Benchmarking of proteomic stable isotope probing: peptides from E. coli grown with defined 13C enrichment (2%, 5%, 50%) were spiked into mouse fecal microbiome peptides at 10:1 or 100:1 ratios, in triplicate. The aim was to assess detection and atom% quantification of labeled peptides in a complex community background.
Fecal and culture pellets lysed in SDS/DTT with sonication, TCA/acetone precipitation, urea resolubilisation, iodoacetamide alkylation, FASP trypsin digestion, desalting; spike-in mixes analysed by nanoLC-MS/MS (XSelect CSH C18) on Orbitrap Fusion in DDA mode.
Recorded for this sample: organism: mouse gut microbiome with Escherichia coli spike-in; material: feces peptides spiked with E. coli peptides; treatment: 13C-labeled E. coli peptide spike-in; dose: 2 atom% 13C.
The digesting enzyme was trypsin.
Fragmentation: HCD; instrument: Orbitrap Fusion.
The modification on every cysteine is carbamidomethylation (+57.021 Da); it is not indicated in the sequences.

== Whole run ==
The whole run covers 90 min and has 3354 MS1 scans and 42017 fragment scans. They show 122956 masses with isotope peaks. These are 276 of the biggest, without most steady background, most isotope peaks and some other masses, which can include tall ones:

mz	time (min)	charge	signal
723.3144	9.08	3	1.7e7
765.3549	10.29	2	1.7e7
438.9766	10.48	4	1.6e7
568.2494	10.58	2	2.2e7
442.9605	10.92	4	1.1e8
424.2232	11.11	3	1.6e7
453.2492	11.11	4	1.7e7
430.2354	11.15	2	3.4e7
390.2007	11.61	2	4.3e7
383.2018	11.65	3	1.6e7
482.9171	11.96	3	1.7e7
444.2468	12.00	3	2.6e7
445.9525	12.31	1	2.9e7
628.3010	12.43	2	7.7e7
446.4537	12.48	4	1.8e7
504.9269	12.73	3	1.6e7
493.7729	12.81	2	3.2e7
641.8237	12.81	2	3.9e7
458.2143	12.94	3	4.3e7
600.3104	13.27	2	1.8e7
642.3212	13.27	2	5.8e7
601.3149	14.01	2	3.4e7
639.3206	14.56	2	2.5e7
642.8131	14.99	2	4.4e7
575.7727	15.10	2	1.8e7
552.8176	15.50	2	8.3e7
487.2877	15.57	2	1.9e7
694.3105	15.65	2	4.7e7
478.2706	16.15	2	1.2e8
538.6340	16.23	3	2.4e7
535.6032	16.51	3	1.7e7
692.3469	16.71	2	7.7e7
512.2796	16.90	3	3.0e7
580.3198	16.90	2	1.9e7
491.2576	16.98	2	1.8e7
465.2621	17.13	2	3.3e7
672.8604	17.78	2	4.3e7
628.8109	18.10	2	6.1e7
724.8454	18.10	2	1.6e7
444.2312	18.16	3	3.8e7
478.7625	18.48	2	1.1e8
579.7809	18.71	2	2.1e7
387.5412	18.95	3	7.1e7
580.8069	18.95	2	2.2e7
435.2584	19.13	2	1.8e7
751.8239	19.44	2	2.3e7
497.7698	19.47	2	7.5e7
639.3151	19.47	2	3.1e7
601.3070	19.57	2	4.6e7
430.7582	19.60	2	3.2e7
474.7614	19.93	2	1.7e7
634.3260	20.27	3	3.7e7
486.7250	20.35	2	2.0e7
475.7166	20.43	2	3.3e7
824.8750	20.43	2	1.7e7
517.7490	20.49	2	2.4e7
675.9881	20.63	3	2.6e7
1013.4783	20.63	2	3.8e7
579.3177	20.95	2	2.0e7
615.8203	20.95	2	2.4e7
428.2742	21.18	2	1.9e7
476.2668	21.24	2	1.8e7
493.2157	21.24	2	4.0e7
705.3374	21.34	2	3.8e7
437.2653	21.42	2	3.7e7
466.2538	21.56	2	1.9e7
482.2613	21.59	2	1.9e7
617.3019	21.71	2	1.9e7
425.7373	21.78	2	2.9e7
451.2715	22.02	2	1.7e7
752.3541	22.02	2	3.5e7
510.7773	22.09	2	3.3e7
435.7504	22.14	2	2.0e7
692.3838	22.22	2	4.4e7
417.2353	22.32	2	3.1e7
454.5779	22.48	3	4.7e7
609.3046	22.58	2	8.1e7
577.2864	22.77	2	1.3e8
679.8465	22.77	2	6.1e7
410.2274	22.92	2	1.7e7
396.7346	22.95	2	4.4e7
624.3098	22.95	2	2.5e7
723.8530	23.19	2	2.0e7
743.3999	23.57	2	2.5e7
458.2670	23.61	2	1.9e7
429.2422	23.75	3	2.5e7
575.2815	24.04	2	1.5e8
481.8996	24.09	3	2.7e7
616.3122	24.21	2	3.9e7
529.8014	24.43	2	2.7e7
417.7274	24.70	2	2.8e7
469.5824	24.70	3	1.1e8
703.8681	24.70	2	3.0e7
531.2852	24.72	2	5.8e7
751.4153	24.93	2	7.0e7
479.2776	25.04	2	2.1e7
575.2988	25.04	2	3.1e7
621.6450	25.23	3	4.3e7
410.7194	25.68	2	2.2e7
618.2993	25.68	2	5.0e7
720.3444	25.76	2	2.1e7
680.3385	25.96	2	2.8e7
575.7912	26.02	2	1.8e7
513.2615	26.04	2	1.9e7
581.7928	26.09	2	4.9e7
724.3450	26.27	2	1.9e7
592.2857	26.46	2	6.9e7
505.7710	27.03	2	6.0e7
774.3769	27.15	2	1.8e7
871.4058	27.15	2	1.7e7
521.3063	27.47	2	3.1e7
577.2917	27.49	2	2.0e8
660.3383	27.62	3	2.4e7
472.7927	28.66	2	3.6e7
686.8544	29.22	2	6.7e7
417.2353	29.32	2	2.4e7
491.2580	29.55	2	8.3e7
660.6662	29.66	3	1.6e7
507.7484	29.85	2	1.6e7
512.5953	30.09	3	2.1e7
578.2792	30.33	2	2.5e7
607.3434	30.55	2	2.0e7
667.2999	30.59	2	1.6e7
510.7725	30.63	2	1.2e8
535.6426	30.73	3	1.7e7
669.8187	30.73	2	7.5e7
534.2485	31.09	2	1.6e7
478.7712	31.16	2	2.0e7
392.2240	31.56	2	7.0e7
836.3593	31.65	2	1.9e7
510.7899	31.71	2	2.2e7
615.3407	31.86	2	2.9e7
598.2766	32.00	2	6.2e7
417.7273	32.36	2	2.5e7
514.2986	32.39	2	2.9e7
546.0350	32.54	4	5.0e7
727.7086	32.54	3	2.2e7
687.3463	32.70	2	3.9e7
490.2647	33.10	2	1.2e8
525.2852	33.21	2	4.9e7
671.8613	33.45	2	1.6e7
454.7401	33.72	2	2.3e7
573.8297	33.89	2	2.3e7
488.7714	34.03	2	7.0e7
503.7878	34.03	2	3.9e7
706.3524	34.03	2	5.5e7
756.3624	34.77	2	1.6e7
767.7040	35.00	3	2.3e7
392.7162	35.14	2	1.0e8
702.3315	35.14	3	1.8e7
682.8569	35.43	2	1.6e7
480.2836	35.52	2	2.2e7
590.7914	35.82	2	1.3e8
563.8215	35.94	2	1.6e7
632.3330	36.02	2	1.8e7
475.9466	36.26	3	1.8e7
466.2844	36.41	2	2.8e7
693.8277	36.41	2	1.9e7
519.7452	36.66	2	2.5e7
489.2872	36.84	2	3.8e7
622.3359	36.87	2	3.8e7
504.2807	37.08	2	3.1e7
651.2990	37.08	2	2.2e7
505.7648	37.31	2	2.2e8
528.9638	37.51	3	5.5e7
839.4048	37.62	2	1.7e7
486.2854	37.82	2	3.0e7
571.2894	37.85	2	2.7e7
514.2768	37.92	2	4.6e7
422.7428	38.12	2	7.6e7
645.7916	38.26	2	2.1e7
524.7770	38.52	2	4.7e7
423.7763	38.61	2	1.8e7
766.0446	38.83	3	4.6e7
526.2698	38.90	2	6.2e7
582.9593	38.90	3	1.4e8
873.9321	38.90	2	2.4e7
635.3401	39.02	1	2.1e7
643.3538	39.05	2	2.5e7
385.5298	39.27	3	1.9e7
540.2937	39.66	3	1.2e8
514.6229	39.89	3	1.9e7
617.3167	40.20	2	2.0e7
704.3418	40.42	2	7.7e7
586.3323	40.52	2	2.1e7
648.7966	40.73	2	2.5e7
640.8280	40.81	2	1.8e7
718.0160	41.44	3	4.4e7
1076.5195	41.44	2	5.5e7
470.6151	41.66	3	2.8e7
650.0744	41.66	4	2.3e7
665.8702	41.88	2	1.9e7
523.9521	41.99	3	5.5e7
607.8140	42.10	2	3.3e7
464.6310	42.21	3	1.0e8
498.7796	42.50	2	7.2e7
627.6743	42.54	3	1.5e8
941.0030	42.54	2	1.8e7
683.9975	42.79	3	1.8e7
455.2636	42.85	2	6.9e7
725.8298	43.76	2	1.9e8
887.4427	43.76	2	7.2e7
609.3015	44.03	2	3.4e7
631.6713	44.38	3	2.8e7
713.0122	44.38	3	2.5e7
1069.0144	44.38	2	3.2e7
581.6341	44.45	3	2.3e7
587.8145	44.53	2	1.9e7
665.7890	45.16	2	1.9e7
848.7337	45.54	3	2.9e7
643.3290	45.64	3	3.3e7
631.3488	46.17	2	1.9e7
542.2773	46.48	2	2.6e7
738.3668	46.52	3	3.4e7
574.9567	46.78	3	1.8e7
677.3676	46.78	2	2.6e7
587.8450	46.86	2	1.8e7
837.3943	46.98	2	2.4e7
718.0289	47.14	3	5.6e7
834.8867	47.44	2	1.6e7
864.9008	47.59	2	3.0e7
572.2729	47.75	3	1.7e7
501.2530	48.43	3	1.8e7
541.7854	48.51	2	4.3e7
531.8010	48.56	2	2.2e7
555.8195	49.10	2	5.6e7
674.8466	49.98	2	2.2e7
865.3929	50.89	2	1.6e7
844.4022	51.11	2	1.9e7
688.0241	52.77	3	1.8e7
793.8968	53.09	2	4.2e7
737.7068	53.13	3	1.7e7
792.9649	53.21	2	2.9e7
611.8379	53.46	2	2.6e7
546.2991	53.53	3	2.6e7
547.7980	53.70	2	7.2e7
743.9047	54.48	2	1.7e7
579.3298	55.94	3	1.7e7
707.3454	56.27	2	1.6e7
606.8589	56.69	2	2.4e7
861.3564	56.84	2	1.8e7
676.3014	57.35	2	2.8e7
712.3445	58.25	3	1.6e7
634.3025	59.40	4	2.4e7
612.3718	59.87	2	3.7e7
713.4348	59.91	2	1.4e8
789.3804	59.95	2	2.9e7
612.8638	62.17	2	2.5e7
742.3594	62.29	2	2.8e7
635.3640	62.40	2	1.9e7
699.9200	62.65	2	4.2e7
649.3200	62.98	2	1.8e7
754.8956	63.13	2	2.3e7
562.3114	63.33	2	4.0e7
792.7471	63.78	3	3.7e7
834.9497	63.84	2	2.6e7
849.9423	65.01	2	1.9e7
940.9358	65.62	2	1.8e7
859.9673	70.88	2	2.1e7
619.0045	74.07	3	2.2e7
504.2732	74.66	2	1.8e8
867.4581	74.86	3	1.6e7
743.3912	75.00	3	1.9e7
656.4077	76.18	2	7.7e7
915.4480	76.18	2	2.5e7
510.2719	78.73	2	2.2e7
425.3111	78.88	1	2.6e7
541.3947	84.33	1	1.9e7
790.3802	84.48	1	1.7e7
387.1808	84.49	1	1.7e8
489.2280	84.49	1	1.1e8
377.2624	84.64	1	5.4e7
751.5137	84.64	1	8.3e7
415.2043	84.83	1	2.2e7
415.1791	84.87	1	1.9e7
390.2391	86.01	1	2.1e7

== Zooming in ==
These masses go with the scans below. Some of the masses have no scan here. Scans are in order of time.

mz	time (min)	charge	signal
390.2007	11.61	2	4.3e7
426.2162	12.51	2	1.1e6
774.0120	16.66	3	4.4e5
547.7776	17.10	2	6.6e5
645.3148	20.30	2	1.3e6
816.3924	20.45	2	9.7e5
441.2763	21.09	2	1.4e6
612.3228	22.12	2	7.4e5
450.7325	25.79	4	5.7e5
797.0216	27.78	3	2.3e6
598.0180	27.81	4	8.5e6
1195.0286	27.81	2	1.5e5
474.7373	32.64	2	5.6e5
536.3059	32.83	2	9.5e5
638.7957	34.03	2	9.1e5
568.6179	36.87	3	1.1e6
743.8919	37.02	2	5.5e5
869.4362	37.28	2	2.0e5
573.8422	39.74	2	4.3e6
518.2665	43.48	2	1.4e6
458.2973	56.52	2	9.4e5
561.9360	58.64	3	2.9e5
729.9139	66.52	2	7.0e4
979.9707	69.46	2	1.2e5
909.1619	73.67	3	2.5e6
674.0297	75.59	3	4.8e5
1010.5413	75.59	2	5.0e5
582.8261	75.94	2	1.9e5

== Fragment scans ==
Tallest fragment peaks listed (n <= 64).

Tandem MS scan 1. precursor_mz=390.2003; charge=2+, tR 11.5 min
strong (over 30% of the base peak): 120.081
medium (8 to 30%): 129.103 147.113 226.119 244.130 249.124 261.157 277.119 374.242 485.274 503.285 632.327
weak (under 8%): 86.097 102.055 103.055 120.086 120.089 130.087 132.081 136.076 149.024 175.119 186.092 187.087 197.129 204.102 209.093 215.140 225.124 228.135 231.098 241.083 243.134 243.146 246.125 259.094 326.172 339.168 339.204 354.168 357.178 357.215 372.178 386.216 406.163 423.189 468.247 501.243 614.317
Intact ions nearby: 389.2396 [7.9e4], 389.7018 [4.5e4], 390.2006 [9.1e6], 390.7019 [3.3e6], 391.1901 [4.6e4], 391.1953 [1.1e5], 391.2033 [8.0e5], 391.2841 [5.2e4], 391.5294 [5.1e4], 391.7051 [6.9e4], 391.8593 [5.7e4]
Best match: EEFLGGK (35%)
Peak assignments:
ion	m/z
immonium F	120.081
int. EF-CO	249.124
y3	261.157
y1-H2O	129.103
int. EF	277.119
y4	374.242
y3-NH3	244.130
y1	147.113
b2	259.094
y1-NH3	130.087
immonium L/I	86.097
b3	406.163
a1	102.055
y3-H2O	243.146
b2-H2O	241.083
int. LGG	228.135
a2	231.098
y4-NH3	357.215

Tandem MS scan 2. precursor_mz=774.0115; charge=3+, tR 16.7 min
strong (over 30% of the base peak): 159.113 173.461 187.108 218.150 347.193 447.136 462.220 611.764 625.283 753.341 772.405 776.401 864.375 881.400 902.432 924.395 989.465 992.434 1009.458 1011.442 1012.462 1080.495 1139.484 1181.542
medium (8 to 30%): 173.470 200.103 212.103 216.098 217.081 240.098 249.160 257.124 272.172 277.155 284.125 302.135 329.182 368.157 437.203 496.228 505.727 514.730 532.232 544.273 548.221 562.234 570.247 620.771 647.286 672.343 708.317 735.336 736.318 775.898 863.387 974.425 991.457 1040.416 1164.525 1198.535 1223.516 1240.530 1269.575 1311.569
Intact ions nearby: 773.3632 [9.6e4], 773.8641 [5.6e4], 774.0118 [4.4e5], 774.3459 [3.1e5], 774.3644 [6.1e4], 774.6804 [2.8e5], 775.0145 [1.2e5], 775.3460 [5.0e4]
Best match: VSDYKDTDSQTAQQQYDEAK (99%)
Peak assignments:
ion	m/z
y8	1009.458
y9	1080.495
y7	881.400
y5	625.283
y8-NH3	992.434
y6	753.341
y15++	864.375
y2	218.150
y4	462.220
y10	1181.542
b2	187.108
b8	924.395
b11-H2O++	611.764
a2	159.113
y3	347.193
b10	1139.484
b3	302.135
y6-NH3	736.318
y8-H2O	991.457
int. QQ	257.124
y3-H2O	329.182
b11++	620.771
y8-H2O++	496.228
b3-H2O	284.125
b6	708.317
b11	1240.530
y7-H2O	863.387
int. SQ	216.098
b10++	570.247
b12	1311.569
int. AQ	200.103
b12-H2O++	647.286
y6-H2O	735.336
y10-NH3	1164.525
b11-NH3	1223.516
int. DT	217.081

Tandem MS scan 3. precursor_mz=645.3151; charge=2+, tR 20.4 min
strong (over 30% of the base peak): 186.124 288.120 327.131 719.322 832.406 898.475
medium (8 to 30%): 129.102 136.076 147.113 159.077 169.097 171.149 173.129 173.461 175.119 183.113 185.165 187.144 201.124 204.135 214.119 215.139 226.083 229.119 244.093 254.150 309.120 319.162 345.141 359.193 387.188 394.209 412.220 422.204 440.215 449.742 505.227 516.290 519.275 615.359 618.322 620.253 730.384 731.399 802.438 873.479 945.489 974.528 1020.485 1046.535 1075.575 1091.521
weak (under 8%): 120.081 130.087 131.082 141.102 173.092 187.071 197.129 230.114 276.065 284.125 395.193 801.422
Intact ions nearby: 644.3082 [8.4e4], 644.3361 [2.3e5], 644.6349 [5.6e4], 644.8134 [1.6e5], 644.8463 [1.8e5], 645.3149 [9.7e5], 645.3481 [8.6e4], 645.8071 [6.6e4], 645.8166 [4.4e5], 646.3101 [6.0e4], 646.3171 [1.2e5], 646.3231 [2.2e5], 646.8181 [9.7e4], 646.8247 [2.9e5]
Best match: ENTIIVDGEGN[Deamidated]K (98%)
Peak assignments:
ion	m/z
y8	832.406
y7	719.322
b3-H2O	327.131
y6	620.253
b4-H2O	440.215
y9	945.489
b3	345.141
y5	505.227
y3	319.162
y10	1046.535
y1-H2O	129.102
b2	244.093
b2-H2O	226.083
y1	147.113
y1-NH3	130.087

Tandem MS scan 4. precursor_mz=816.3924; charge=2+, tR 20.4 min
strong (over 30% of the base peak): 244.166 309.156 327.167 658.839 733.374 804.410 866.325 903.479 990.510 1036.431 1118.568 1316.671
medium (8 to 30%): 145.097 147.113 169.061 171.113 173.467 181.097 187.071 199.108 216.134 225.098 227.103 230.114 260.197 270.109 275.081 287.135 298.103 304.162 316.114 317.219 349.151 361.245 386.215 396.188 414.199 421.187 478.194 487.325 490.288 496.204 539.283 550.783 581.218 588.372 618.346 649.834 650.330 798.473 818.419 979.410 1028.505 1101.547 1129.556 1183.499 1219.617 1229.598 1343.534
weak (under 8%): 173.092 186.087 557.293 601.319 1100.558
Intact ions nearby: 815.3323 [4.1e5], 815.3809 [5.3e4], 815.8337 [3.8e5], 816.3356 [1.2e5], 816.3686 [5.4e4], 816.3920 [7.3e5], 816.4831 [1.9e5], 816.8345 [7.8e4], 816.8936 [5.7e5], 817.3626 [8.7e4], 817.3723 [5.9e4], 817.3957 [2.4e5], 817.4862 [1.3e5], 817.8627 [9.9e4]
Best match: EGEPTQSVADQETIK (99%)
Peak assignments:
ion	m/z
y9	990.510
y7	804.410
y12++	658.839
y8	903.479
y10	1118.568
y12	1316.671
y6	733.374
int. PTQ-H2O	309.156
int. PTQ	327.167
int. VA	171.113
y10-NH3	1101.547
int. PT	199.108
y1	147.113
y11	1219.617
y5	618.346
b2-H2O	169.061
y3	361.245
int. PT-H2O	181.097
b3	316.114
int. PTQS	414.199
b5-H2O	496.204
y12-NH3++	650.330
b2	187.071
b3-H2O	298.103
y2	260.197
y12-H2O++	649.834
y4	490.288
int. TQ	230.114
int. EP	227.103
y10-H2O++	550.783
y10-H2O	1100.558
y5-NH3	601.319
Probable second peptide in the scan: TANCFGLGNNCCNK [z=2] - b2 173.092, b3 287.135, y3 421.187, y4 581.218, y7 866.325, y8 979.410, y9 1036.431, y10 1183.499, y11 1343.534

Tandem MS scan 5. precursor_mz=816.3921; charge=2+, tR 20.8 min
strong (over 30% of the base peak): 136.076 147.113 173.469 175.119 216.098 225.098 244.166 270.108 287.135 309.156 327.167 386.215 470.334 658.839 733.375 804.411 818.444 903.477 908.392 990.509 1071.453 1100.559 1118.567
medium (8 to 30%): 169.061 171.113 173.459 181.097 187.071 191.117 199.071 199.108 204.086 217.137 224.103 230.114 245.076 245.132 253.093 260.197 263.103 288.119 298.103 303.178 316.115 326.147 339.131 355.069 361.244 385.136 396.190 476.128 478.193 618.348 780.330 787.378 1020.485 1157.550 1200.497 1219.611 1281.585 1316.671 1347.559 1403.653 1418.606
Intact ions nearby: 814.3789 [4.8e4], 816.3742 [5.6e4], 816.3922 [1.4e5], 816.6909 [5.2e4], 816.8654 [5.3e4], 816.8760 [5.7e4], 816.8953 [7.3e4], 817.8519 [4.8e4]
Same precursor as scan 4 and at about the same time. The peaks in common include scan 4's y6, y7, y8, y9, y10, y11, y12 and y12++.
Best match: EGEPTQSVADQETIK (99%)
Peak assignments:
ion	m/z
y7	804.411
y9	990.509
y1	147.113
y12++	658.839
y10-H2O	1100.559
y10	1118.567
y8	903.477
y6	733.375
int. PTQ	327.167
int. PTQ-H2O	309.156
y12	1316.671
y5	618.348
y11	1219.611
b2-H2O	169.061
b2	187.071
y3	361.244
y2	260.197
b3-H2O	298.103
y7-NH3	787.378
b3	316.115
a3	288.119

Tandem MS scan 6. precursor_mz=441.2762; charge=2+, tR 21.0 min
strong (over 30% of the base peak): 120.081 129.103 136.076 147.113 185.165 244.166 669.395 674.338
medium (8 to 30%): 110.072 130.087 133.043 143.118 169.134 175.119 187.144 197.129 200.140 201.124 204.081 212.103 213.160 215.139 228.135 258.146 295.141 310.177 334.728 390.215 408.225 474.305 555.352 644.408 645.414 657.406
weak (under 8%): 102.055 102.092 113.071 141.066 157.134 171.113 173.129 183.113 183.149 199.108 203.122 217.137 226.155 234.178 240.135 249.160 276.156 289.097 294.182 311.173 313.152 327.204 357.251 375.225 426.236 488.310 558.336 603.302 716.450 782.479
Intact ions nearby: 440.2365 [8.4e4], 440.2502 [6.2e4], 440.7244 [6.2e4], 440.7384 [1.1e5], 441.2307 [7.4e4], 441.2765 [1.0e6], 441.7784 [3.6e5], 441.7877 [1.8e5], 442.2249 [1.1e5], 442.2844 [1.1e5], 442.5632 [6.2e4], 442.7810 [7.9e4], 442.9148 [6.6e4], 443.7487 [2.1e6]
Best match: VINPTLPK (99%)
Peak assignments:
ion	m/z
a2	185.165
y1-H2O	129.103
y2	244.166
y6	669.395
y1	147.113
y5	555.352
b2	213.160
int. NPT-H2O	295.141
y1-NH3	130.087
b3-NH3	310.177
int. INPT	426.236
y7	782.479
y3	357.251
int. NPT	313.152
y2-H2O	226.155
b3	327.204

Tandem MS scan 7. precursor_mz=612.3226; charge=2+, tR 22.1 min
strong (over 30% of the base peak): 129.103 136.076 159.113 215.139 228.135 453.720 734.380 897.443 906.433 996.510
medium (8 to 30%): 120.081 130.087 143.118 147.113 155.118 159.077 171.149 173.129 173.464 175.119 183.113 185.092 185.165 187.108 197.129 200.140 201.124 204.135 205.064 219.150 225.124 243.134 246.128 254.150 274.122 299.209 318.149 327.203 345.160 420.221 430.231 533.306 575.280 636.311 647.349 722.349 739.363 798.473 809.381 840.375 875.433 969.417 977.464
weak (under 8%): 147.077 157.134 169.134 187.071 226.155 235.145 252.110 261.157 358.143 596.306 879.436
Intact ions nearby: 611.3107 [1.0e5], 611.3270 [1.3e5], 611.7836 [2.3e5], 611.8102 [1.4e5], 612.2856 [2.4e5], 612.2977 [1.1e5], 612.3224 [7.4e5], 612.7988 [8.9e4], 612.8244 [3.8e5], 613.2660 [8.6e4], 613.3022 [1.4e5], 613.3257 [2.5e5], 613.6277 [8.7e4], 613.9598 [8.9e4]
Best match: GAVVYSNLSSAR (99%)
Peak assignments:
ion	m/z
y8	897.443
b3	228.135
y7	734.380
y9	996.510
immonium Y	136.076
y1	175.119
b4	327.203
y4	420.221
y6	647.349
a3	200.140
a4	299.209
y5	533.306
y8-H2O	879.436

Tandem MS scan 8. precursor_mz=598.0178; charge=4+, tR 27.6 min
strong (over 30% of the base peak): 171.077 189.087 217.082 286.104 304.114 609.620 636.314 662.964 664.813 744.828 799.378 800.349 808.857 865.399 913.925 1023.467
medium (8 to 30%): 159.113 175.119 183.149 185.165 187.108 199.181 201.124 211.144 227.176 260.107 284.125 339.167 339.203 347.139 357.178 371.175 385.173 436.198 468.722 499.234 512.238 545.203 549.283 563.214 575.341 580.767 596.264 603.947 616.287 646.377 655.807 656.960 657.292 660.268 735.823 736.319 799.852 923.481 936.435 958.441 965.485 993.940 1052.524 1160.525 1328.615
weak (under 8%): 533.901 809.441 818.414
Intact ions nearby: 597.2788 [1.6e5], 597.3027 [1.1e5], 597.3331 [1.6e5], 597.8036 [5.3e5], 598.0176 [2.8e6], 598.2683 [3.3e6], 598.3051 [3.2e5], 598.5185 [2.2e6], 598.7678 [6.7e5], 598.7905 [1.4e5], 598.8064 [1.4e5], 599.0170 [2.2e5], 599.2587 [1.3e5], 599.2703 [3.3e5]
Best match: TDSVCPLQCPAHSHYSICTR (99%)
Peak assignments:
ion	m/z
y15++	913.925
y11++	664.813
y12++	744.828
y13-NH3++	800.349
b2	217.082
y16+++	662.964
y15+++	609.620
b3-H2O	286.104
y8	1023.467
y5	636.314
y6	799.378
y14++	865.399
a2	189.087
b3	304.114
y13++	808.857
int. SV-CO	159.113
y7	936.435
int. PL-CO	183.149
b4-H2O	385.173
int. CPL	371.175
y13-H2O++	799.852
y9++	580.767
y12-NH3++	736.319
y11	1328.615
y16++	993.940
int. PLQ	339.203
int. CPLQ	499.234
b5-H2O	545.203
b5	563.214
y9	1160.525
int. SVC	347.139
y3	436.198
y12-H2O++	735.823
int. PL	211.144
y4	549.283
y1	175.119
int. SI	201.124
y8++	512.238
y11-H2O++	655.807
int. SV	187.108
int. VC	260.107
b6	660.268
y7++	468.722
y10++	616.287

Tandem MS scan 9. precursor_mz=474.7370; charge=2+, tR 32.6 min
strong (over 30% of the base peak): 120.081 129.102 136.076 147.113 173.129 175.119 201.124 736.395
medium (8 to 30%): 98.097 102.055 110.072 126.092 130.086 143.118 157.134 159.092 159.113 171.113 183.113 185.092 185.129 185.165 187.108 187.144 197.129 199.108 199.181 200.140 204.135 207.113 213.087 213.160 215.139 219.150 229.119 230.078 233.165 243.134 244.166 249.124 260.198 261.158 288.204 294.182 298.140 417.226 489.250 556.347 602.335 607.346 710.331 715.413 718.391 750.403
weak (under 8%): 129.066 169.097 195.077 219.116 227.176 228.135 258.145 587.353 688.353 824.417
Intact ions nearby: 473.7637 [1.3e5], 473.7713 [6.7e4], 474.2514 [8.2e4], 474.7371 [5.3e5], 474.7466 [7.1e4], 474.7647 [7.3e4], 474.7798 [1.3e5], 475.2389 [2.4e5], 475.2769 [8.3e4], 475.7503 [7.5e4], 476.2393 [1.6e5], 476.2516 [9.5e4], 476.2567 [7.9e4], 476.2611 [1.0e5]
Best match: DPEAEIFK (99%)
Peak assignments:
ion	m/z
immonium F	120.081
y1-H2O	129.102
y1	147.113
y6	736.395
a2	185.092
y7++	417.226
y1-NH3	130.086
y2	294.182
y5	607.346
immonium E	102.055
b2	213.087
int. PEA	298.140
b2-H2O	195.077

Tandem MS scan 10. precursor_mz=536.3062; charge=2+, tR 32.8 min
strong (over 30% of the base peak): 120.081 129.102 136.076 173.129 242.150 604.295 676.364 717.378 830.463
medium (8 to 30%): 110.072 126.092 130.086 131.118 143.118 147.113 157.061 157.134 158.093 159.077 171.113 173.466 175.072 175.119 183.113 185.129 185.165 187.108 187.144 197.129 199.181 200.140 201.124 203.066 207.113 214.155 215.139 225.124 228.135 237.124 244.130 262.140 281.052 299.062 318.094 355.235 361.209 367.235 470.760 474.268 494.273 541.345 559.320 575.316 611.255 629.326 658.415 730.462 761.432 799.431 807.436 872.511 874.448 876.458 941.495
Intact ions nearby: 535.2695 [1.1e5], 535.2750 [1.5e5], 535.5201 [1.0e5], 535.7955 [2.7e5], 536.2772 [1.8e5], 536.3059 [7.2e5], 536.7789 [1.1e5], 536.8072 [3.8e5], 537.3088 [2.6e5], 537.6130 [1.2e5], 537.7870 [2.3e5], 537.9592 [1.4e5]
Best match: IQIIGADVDK (95%)
Peak assignments:
ion	m/z
b2	242.150
y8	830.463
y7	717.378
y6	604.295
y1-H2O	129.102
b2-NH3	225.124
y1	147.113
b3	355.235
y9-H2O++	470.760
a2	214.155
y1-NH3	130.086
y9-NH3	941.495
y2	262.140
y3	361.209
y2-H2O	244.130

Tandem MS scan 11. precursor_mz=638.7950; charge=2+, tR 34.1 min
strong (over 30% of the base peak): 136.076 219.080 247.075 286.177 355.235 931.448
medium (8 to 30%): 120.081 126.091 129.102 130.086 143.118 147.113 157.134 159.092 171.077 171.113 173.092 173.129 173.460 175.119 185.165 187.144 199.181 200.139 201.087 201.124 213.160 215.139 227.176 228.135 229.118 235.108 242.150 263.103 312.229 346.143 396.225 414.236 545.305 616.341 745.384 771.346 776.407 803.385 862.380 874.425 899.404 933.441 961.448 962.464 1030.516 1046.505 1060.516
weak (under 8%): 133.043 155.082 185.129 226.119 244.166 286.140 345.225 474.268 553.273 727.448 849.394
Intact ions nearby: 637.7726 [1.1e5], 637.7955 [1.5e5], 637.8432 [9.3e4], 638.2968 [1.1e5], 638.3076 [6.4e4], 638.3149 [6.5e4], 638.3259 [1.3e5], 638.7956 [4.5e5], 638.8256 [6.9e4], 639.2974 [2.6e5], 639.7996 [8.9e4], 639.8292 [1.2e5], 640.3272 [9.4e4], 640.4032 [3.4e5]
Best match: DMVGEEAAEAVR (99%)
Peak assignments:
ion	m/z
y9	931.448
a2	219.080
b2	247.075
y1	175.119
y7	745.384
y10	1030.516
y6	616.341
y8	874.425
y5	545.305
b3	346.143
y3	345.225
int. VGE	286.140
y4	474.268

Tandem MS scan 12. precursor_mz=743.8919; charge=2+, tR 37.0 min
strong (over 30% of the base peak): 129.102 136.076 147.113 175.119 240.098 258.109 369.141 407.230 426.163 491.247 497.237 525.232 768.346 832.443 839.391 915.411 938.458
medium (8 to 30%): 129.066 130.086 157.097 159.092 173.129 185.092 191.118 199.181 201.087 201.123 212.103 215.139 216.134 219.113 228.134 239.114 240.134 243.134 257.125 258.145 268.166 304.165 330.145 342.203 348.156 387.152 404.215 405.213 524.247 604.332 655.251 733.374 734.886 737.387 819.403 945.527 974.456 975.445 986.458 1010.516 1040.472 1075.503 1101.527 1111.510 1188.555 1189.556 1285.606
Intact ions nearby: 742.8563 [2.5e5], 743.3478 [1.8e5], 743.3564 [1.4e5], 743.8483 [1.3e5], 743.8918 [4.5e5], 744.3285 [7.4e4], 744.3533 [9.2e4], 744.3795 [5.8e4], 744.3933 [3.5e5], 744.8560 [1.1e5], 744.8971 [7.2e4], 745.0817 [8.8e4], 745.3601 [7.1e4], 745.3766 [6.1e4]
Best match: QQEGVIVELSKEQ (90%) / QQEGVIVEISKEQ (10%)
I/L variants: identical fragment masses.
Peak assignments, taking the likeliest candidate:
ion	m/z
b2-NH3	240.098
b4-NH3	426.163
b5-NH3	525.232
y4	491.247
b3-NH3	369.141
y2-H2O	258.109
y7	832.443
y8	945.527
y6	733.374
precursor-H2O++	734.886
y3	404.215
y5	604.332
b2	257.125
int. IVE	342.203
b5-H2O	524.247
b2-H2O	239.114
y1-H2O	129.066
b7-NH3	737.387

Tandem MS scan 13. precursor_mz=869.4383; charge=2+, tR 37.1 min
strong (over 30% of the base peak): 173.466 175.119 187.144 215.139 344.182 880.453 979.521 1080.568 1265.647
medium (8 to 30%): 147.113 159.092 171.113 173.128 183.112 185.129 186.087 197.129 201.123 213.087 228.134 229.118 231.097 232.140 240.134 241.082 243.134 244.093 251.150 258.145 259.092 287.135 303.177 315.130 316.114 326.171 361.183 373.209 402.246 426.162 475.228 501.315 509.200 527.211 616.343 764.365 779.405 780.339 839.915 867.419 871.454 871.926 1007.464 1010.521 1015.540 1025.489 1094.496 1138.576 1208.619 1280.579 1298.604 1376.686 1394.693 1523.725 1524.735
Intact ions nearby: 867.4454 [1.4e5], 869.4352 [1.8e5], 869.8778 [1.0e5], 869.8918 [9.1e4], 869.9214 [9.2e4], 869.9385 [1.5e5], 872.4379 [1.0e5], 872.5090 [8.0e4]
Best match: TLEEGQTVTYDVVQR (99%)
Peak assignments:
ion	m/z
a2	187.144
y7	880.453
y9	1080.568
b2	215.139
y8	979.521
y11	1265.647
y1	175.119
b3	344.182
y12	1394.693
y4	501.315
y3	402.246
y2	303.177
int. TV	201.123
y6	779.405
y10	1208.619
int. EE	259.092
y5	616.343
y13 isotope	1524.735
int. GQ	186.087
int. EE-CO	231.097
int. EGQ	315.130
int. TV-CO	173.128
y13	1523.725
int. VQ	228.134
y12-H2O	1376.686
int. EE-H2O	241.082
int. EEG	316.114
b3-H2O	326.171
int. LE	243.134
int. TV-H2O	183.112
int. GQT	287.135
b2-H2O	197.129

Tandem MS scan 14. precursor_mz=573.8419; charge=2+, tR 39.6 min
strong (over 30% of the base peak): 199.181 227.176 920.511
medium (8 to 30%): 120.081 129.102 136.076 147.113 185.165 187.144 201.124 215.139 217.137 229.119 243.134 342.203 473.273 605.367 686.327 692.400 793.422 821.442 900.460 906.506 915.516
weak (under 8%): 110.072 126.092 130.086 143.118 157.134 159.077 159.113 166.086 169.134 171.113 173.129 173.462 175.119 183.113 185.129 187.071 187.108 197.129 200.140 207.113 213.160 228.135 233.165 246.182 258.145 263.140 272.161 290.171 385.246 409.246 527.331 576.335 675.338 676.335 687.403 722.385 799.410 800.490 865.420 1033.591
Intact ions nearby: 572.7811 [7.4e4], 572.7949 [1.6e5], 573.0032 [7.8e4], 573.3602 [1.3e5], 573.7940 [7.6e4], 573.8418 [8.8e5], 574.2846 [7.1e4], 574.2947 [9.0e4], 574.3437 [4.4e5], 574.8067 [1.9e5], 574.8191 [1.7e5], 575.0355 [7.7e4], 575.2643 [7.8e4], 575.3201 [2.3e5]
Best match: LIVESPVYVK (99%)
Peak assignments:
ion	m/z
a2	199.181
y8	920.511
b2	227.176
immonium Y	136.076
y7	821.442
y6	692.400
int. IVE	342.203
y1-H2O	129.102
int. VE-CO	201.124
y1	147.113
int. VE	229.119
y5	605.367
int. IV-CO	185.165
y1-NH3	130.086
y3	409.246
int. PV	197.129
int. IV	213.160
int. VY	263.140
int. PV-CO	169.134
y9	1033.591
y2	246.182

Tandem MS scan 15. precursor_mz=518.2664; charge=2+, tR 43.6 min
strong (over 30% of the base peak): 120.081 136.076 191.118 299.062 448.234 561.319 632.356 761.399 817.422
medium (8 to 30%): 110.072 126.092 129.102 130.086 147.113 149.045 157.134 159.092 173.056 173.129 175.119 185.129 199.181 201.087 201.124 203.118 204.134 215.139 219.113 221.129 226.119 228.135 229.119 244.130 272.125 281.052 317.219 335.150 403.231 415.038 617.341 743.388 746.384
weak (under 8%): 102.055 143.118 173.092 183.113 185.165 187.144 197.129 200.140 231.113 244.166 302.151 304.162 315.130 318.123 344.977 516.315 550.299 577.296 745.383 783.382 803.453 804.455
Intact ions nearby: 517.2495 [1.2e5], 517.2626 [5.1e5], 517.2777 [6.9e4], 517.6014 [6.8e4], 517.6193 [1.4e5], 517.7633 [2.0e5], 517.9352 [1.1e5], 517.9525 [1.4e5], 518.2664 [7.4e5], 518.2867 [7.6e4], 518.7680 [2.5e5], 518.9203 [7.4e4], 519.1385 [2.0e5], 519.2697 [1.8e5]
Best match: AFAENWLGK (99%)
Peak assignments:
ion	m/z
immonium F	120.081
a2	191.118
y7	817.422
y1-H2O	129.102
b2	219.113
y6	746.384
y1	147.113
y2	204.134
y5	617.341
y3	317.219
immonium W	159.092
y1-NH3	130.086
int. AEN	315.130
immonium E	102.055

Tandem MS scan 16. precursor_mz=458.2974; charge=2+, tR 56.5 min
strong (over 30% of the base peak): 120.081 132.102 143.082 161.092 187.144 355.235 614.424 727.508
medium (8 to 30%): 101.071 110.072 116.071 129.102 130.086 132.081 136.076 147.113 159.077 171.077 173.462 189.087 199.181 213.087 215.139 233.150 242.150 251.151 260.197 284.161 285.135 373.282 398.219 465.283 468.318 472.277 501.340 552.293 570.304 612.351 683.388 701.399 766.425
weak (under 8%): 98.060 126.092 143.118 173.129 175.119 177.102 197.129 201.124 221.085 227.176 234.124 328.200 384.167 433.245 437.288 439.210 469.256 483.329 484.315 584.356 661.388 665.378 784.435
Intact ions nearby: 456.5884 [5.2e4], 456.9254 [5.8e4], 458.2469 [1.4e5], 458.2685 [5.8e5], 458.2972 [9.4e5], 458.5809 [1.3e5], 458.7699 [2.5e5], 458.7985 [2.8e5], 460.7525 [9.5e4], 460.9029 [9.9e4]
Best match: STLLQLLK (50%) / STLLQIIK (50%)
I/L variants: identical fragment masses.
Peak assignments, taking the likeliest candidate:
ion	m/z
y6	727.508
y5	614.424
a2	161.092
int. LLQ	355.235
y2	260.197
y1	147.113
b2	189.087
b3-H2O	284.161
y1-H2O	129.102
y4	501.340
y3	373.282
y1-NH3	130.086
int. LLQL	468.318
b2-H2O	171.077
immonium Q	101.071
y4-NH3	484.315
y4-H2O	483.329

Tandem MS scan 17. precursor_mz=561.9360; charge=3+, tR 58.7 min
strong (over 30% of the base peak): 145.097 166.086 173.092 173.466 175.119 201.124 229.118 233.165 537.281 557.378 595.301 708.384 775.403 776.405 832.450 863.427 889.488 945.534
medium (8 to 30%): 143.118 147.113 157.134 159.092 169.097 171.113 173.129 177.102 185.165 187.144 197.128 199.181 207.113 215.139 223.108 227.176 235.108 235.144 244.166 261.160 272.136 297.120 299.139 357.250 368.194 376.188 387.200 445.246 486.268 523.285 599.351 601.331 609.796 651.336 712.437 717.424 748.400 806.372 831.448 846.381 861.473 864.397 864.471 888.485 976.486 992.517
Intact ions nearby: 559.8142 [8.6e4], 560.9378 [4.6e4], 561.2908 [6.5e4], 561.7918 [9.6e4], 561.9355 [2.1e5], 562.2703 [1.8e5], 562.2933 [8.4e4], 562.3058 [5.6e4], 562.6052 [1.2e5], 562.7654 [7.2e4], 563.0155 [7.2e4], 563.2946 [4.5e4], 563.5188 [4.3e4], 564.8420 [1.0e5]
Best match: DRPNKPAFFIDCGF (70%)
Peak assignments:
ion	m/z
y1	166.086
b6	708.384
b9++	537.281
y2	223.108
b11++	651.336
b2	272.136

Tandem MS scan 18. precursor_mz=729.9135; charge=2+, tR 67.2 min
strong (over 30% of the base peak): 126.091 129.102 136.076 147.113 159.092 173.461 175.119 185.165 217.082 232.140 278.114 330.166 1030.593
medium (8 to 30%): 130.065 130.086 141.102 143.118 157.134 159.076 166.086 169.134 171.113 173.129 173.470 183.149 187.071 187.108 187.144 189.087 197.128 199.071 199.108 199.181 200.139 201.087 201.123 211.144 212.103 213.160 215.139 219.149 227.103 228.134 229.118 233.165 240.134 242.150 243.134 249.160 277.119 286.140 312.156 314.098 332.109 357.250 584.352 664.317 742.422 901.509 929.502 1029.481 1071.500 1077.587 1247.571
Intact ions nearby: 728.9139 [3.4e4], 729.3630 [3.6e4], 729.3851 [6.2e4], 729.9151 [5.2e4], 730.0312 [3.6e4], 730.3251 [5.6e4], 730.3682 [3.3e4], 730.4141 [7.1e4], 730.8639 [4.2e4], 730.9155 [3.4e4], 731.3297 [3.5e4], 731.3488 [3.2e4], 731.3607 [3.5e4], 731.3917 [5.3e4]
Best match: no peptide assigned

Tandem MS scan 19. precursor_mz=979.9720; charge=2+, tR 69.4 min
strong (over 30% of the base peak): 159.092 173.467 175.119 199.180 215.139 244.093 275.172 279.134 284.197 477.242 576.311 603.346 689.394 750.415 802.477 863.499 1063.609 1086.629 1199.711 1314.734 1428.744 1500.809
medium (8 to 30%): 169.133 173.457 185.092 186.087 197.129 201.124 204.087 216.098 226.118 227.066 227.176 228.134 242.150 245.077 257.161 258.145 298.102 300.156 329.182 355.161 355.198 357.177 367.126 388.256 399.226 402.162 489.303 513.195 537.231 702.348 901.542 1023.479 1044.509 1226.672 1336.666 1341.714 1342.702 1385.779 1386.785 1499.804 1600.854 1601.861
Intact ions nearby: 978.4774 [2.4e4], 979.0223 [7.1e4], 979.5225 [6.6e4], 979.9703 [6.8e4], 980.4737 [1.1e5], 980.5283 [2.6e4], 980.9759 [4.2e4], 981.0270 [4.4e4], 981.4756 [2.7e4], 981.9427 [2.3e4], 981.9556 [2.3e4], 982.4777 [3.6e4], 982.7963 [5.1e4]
Best match: EDANTSDYSIIFNTLQK (99%)
Peak assignments:
ion	m/z
y6	750.415
y7	863.499
y5	603.346
y9	1063.609
y12	1428.744
y2	275.172
b5-H2O	513.195
y10	1226.672
b2	245.077
int. NTL	329.182
y3	388.256
b2-H2O	227.066
int. DANT	402.162
b3-H2O	298.102
y4	489.303
y2-H2O	257.161
y11	1341.714
y2-NH3	258.145
Probable second peptide in the scan: DAGITNADLGQVLLVGGSTR [z=2] - y1 175.119, b3 244.093, b4 357.177, y5 477.242, y6 576.311, y7 689.394, y8 802.477, y9 901.542, y11 1086.629, y12 1199.711, y13 1314.734, y14 1385.779

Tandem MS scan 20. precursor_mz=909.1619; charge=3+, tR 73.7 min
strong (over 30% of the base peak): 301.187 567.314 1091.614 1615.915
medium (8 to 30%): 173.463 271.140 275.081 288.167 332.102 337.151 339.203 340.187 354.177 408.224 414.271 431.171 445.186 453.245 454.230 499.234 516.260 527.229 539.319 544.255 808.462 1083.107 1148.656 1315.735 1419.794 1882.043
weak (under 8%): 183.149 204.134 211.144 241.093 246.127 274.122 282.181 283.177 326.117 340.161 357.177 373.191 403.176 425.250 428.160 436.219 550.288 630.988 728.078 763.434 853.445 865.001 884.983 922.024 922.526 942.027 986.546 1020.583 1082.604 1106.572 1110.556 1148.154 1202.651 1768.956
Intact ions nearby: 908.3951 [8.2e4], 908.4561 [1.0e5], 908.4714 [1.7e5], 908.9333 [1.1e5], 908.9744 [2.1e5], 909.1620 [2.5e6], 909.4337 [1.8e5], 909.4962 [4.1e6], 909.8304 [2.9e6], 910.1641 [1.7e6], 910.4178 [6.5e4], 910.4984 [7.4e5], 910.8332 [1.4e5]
Best match: VGNCLPLENIPVGTQIHNIELLPGK (99%)
Peak assignments:
ion	m/z
y3	301.187
y20++	1091.614
y15	1615.915
int. PLENI	567.314
y15++	808.462
int. PLEN	454.230
a5	516.260
b5	544.255
b4	431.171
b5-NH3	527.229
y4	414.271
int. GNC	332.102
int. GNCL	445.186
b3	271.140
int. PLE	340.187
y21++ isotope	1148.656
int. NC	275.081
y20-NH3++	1083.107
y13	1419.794
y17++ isotope	922.526
y9	1020.583
y2	204.134
y18++	986.546
int. LEN	357.177
y21++	1148.154
int. CL	274.122
y17++	922.024
b10	1110.556
int. CL-CO	246.127
y20-H2O++	1082.604
int. LP	211.144
int. LP-CO	183.149
y16++	865.001
y3-H2O	283.177
a4	403.176

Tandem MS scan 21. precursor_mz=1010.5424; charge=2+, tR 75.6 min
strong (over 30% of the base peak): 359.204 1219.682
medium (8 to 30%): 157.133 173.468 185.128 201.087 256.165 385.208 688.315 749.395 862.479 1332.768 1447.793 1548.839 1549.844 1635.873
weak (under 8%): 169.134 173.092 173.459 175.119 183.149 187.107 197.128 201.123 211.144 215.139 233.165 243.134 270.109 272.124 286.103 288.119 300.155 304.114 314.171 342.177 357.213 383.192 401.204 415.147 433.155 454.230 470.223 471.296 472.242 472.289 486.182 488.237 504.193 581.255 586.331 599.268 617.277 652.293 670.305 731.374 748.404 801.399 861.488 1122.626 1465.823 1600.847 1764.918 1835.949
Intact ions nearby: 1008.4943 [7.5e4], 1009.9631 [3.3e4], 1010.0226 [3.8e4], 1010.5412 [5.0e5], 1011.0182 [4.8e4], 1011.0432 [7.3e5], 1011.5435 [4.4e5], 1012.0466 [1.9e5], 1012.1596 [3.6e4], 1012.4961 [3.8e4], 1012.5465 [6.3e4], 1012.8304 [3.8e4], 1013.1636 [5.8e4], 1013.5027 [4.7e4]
Best match: AIAESTDLPIFLYNIPSR (99%)
Peak assignments:
ion	m/z
y10	1219.682
y3	359.204
y6	749.395
y11	1332.768
a2	157.133
b2	185.128
b3	256.165
y14	1635.873
y12	1447.793
y7	862.479
b7	688.315
y13 isotope	1549.844
int. AE	201.087
y13	1548.839
b4	385.208
int. AES	288.119
y5	586.331
y1	175.119
y9	1122.626
int. STD	304.114
b7-H2O	670.305
y4	472.289
int. LP	211.144
a4	357.213
int. LP-CO	183.149
y15	1764.918
b8	801.399
y16	1835.949
y3-NH3	342.177
int. LPIF	471.296
int. ESTD	433.155
int. IAE	314.171
int. IAES	401.204
int. STD-H2O	286.103
int. AE-CO	173.092
b5-H2O	454.230
int. PIFLYN	748.404
int. AES-H2O	270.109
b5	472.242

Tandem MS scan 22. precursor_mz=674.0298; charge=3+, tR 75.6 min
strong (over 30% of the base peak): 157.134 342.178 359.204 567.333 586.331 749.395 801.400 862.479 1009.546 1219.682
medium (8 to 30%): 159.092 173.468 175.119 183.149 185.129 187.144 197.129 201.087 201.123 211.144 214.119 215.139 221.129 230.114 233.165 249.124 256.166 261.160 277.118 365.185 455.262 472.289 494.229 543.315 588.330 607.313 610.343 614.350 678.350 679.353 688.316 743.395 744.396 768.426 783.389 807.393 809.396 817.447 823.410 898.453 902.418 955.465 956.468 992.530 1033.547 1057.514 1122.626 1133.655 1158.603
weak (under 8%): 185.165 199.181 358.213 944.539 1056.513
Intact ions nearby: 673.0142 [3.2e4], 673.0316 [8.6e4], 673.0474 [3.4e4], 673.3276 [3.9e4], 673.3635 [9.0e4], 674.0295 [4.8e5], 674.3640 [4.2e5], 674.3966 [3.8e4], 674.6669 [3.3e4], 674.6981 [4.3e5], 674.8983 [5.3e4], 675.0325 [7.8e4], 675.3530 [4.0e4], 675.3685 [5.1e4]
Same neutral mass as scan 21, in a different charge state and at about the same time. Shared peaks include scan 21's y1, y3, y4, y5, y6, y7, y9 and y10.
Best match: AIAESTDLPIFLYNIPSR (99%)
Peak assignments:
ion	m/z
y6	749.395
y5	586.331
y8	1009.546
y3	359.204
a2	157.134
y7	862.479
y10	1219.682
b8	801.400
y3-NH3	342.178
y4	472.289
b7	688.316
int. LP-CO	183.149
b2	185.129
int. IF-CO	233.165
y1	175.119
int. LP	211.144
b8-H2O	783.389
b11	1158.603
y9	1122.626
int. AE	201.087
b9	898.453
b3	256.166
y10++	610.343
int. IF	261.160
y4-NH3	455.262
int. PIF	358.213

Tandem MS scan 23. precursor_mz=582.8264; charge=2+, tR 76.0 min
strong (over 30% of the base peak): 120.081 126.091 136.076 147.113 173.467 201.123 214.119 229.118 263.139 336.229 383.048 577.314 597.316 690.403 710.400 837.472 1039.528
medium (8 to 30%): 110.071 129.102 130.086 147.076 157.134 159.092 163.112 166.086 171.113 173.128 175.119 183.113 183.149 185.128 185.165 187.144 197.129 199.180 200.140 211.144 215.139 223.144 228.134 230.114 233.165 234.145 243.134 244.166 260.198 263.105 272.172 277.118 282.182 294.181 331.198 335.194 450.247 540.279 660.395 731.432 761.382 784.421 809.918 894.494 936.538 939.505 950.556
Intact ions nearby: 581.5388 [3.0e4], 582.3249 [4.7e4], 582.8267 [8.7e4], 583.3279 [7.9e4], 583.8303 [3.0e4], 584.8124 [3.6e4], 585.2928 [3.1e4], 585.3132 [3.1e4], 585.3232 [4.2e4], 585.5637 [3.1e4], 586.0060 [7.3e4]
Best match: VEVFLPWFK (99%)
Peak assignments:
ion	m/z
immonium F	120.081
a2	201.123
b2	229.118
y6	837.472
y4	577.314
y5	690.403
y1	147.113
y1-H2O	129.102
y7	936.538
immonium W	159.092
y1-NH3	130.086
y2	294.181

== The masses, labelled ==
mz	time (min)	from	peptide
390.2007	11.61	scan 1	EEFLGGK (only a guess)
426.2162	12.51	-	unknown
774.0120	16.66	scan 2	VSDYKDTDSQTAQQQYDEAK
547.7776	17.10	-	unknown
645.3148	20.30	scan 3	ENTIIVDGEGN[Deamidated]K
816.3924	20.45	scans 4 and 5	EGEPTQSVADQETIK
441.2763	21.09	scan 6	VINPTLPK
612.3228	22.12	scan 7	GAVVYSNLSSAR
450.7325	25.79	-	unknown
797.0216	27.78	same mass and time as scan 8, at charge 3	TDSVCPLQCPAHSHYSICTR
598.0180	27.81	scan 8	TDSVCPLQCPAHSHYSICTR
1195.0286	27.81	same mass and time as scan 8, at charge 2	TDSVCPLQCPAHSHYSICTR
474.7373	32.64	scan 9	DPEAEIFK
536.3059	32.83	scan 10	IQIIGADVDK
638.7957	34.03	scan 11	DMVGEEAAEAVR
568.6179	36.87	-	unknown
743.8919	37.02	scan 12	QQEGVIVELSKEQ
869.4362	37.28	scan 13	TLEEGQTVTYDVVQR
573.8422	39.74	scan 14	LIVESPVYVK
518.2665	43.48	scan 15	AFAENWLGK
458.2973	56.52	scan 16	STLLQLLK (I or L uncertain)
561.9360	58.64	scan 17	DRPNKPAFFIDCGF (uncertain)
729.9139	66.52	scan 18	unknown
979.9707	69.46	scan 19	EDANTSDYSIIFNTLQK
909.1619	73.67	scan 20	VGNCLPLENIPVGTQIHNIELLPGK
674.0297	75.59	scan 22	AIAESTDLPIFLYNIPSR
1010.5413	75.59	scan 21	AIAESTDLPIFLYNIPSR
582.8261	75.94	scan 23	VEVFLPWFK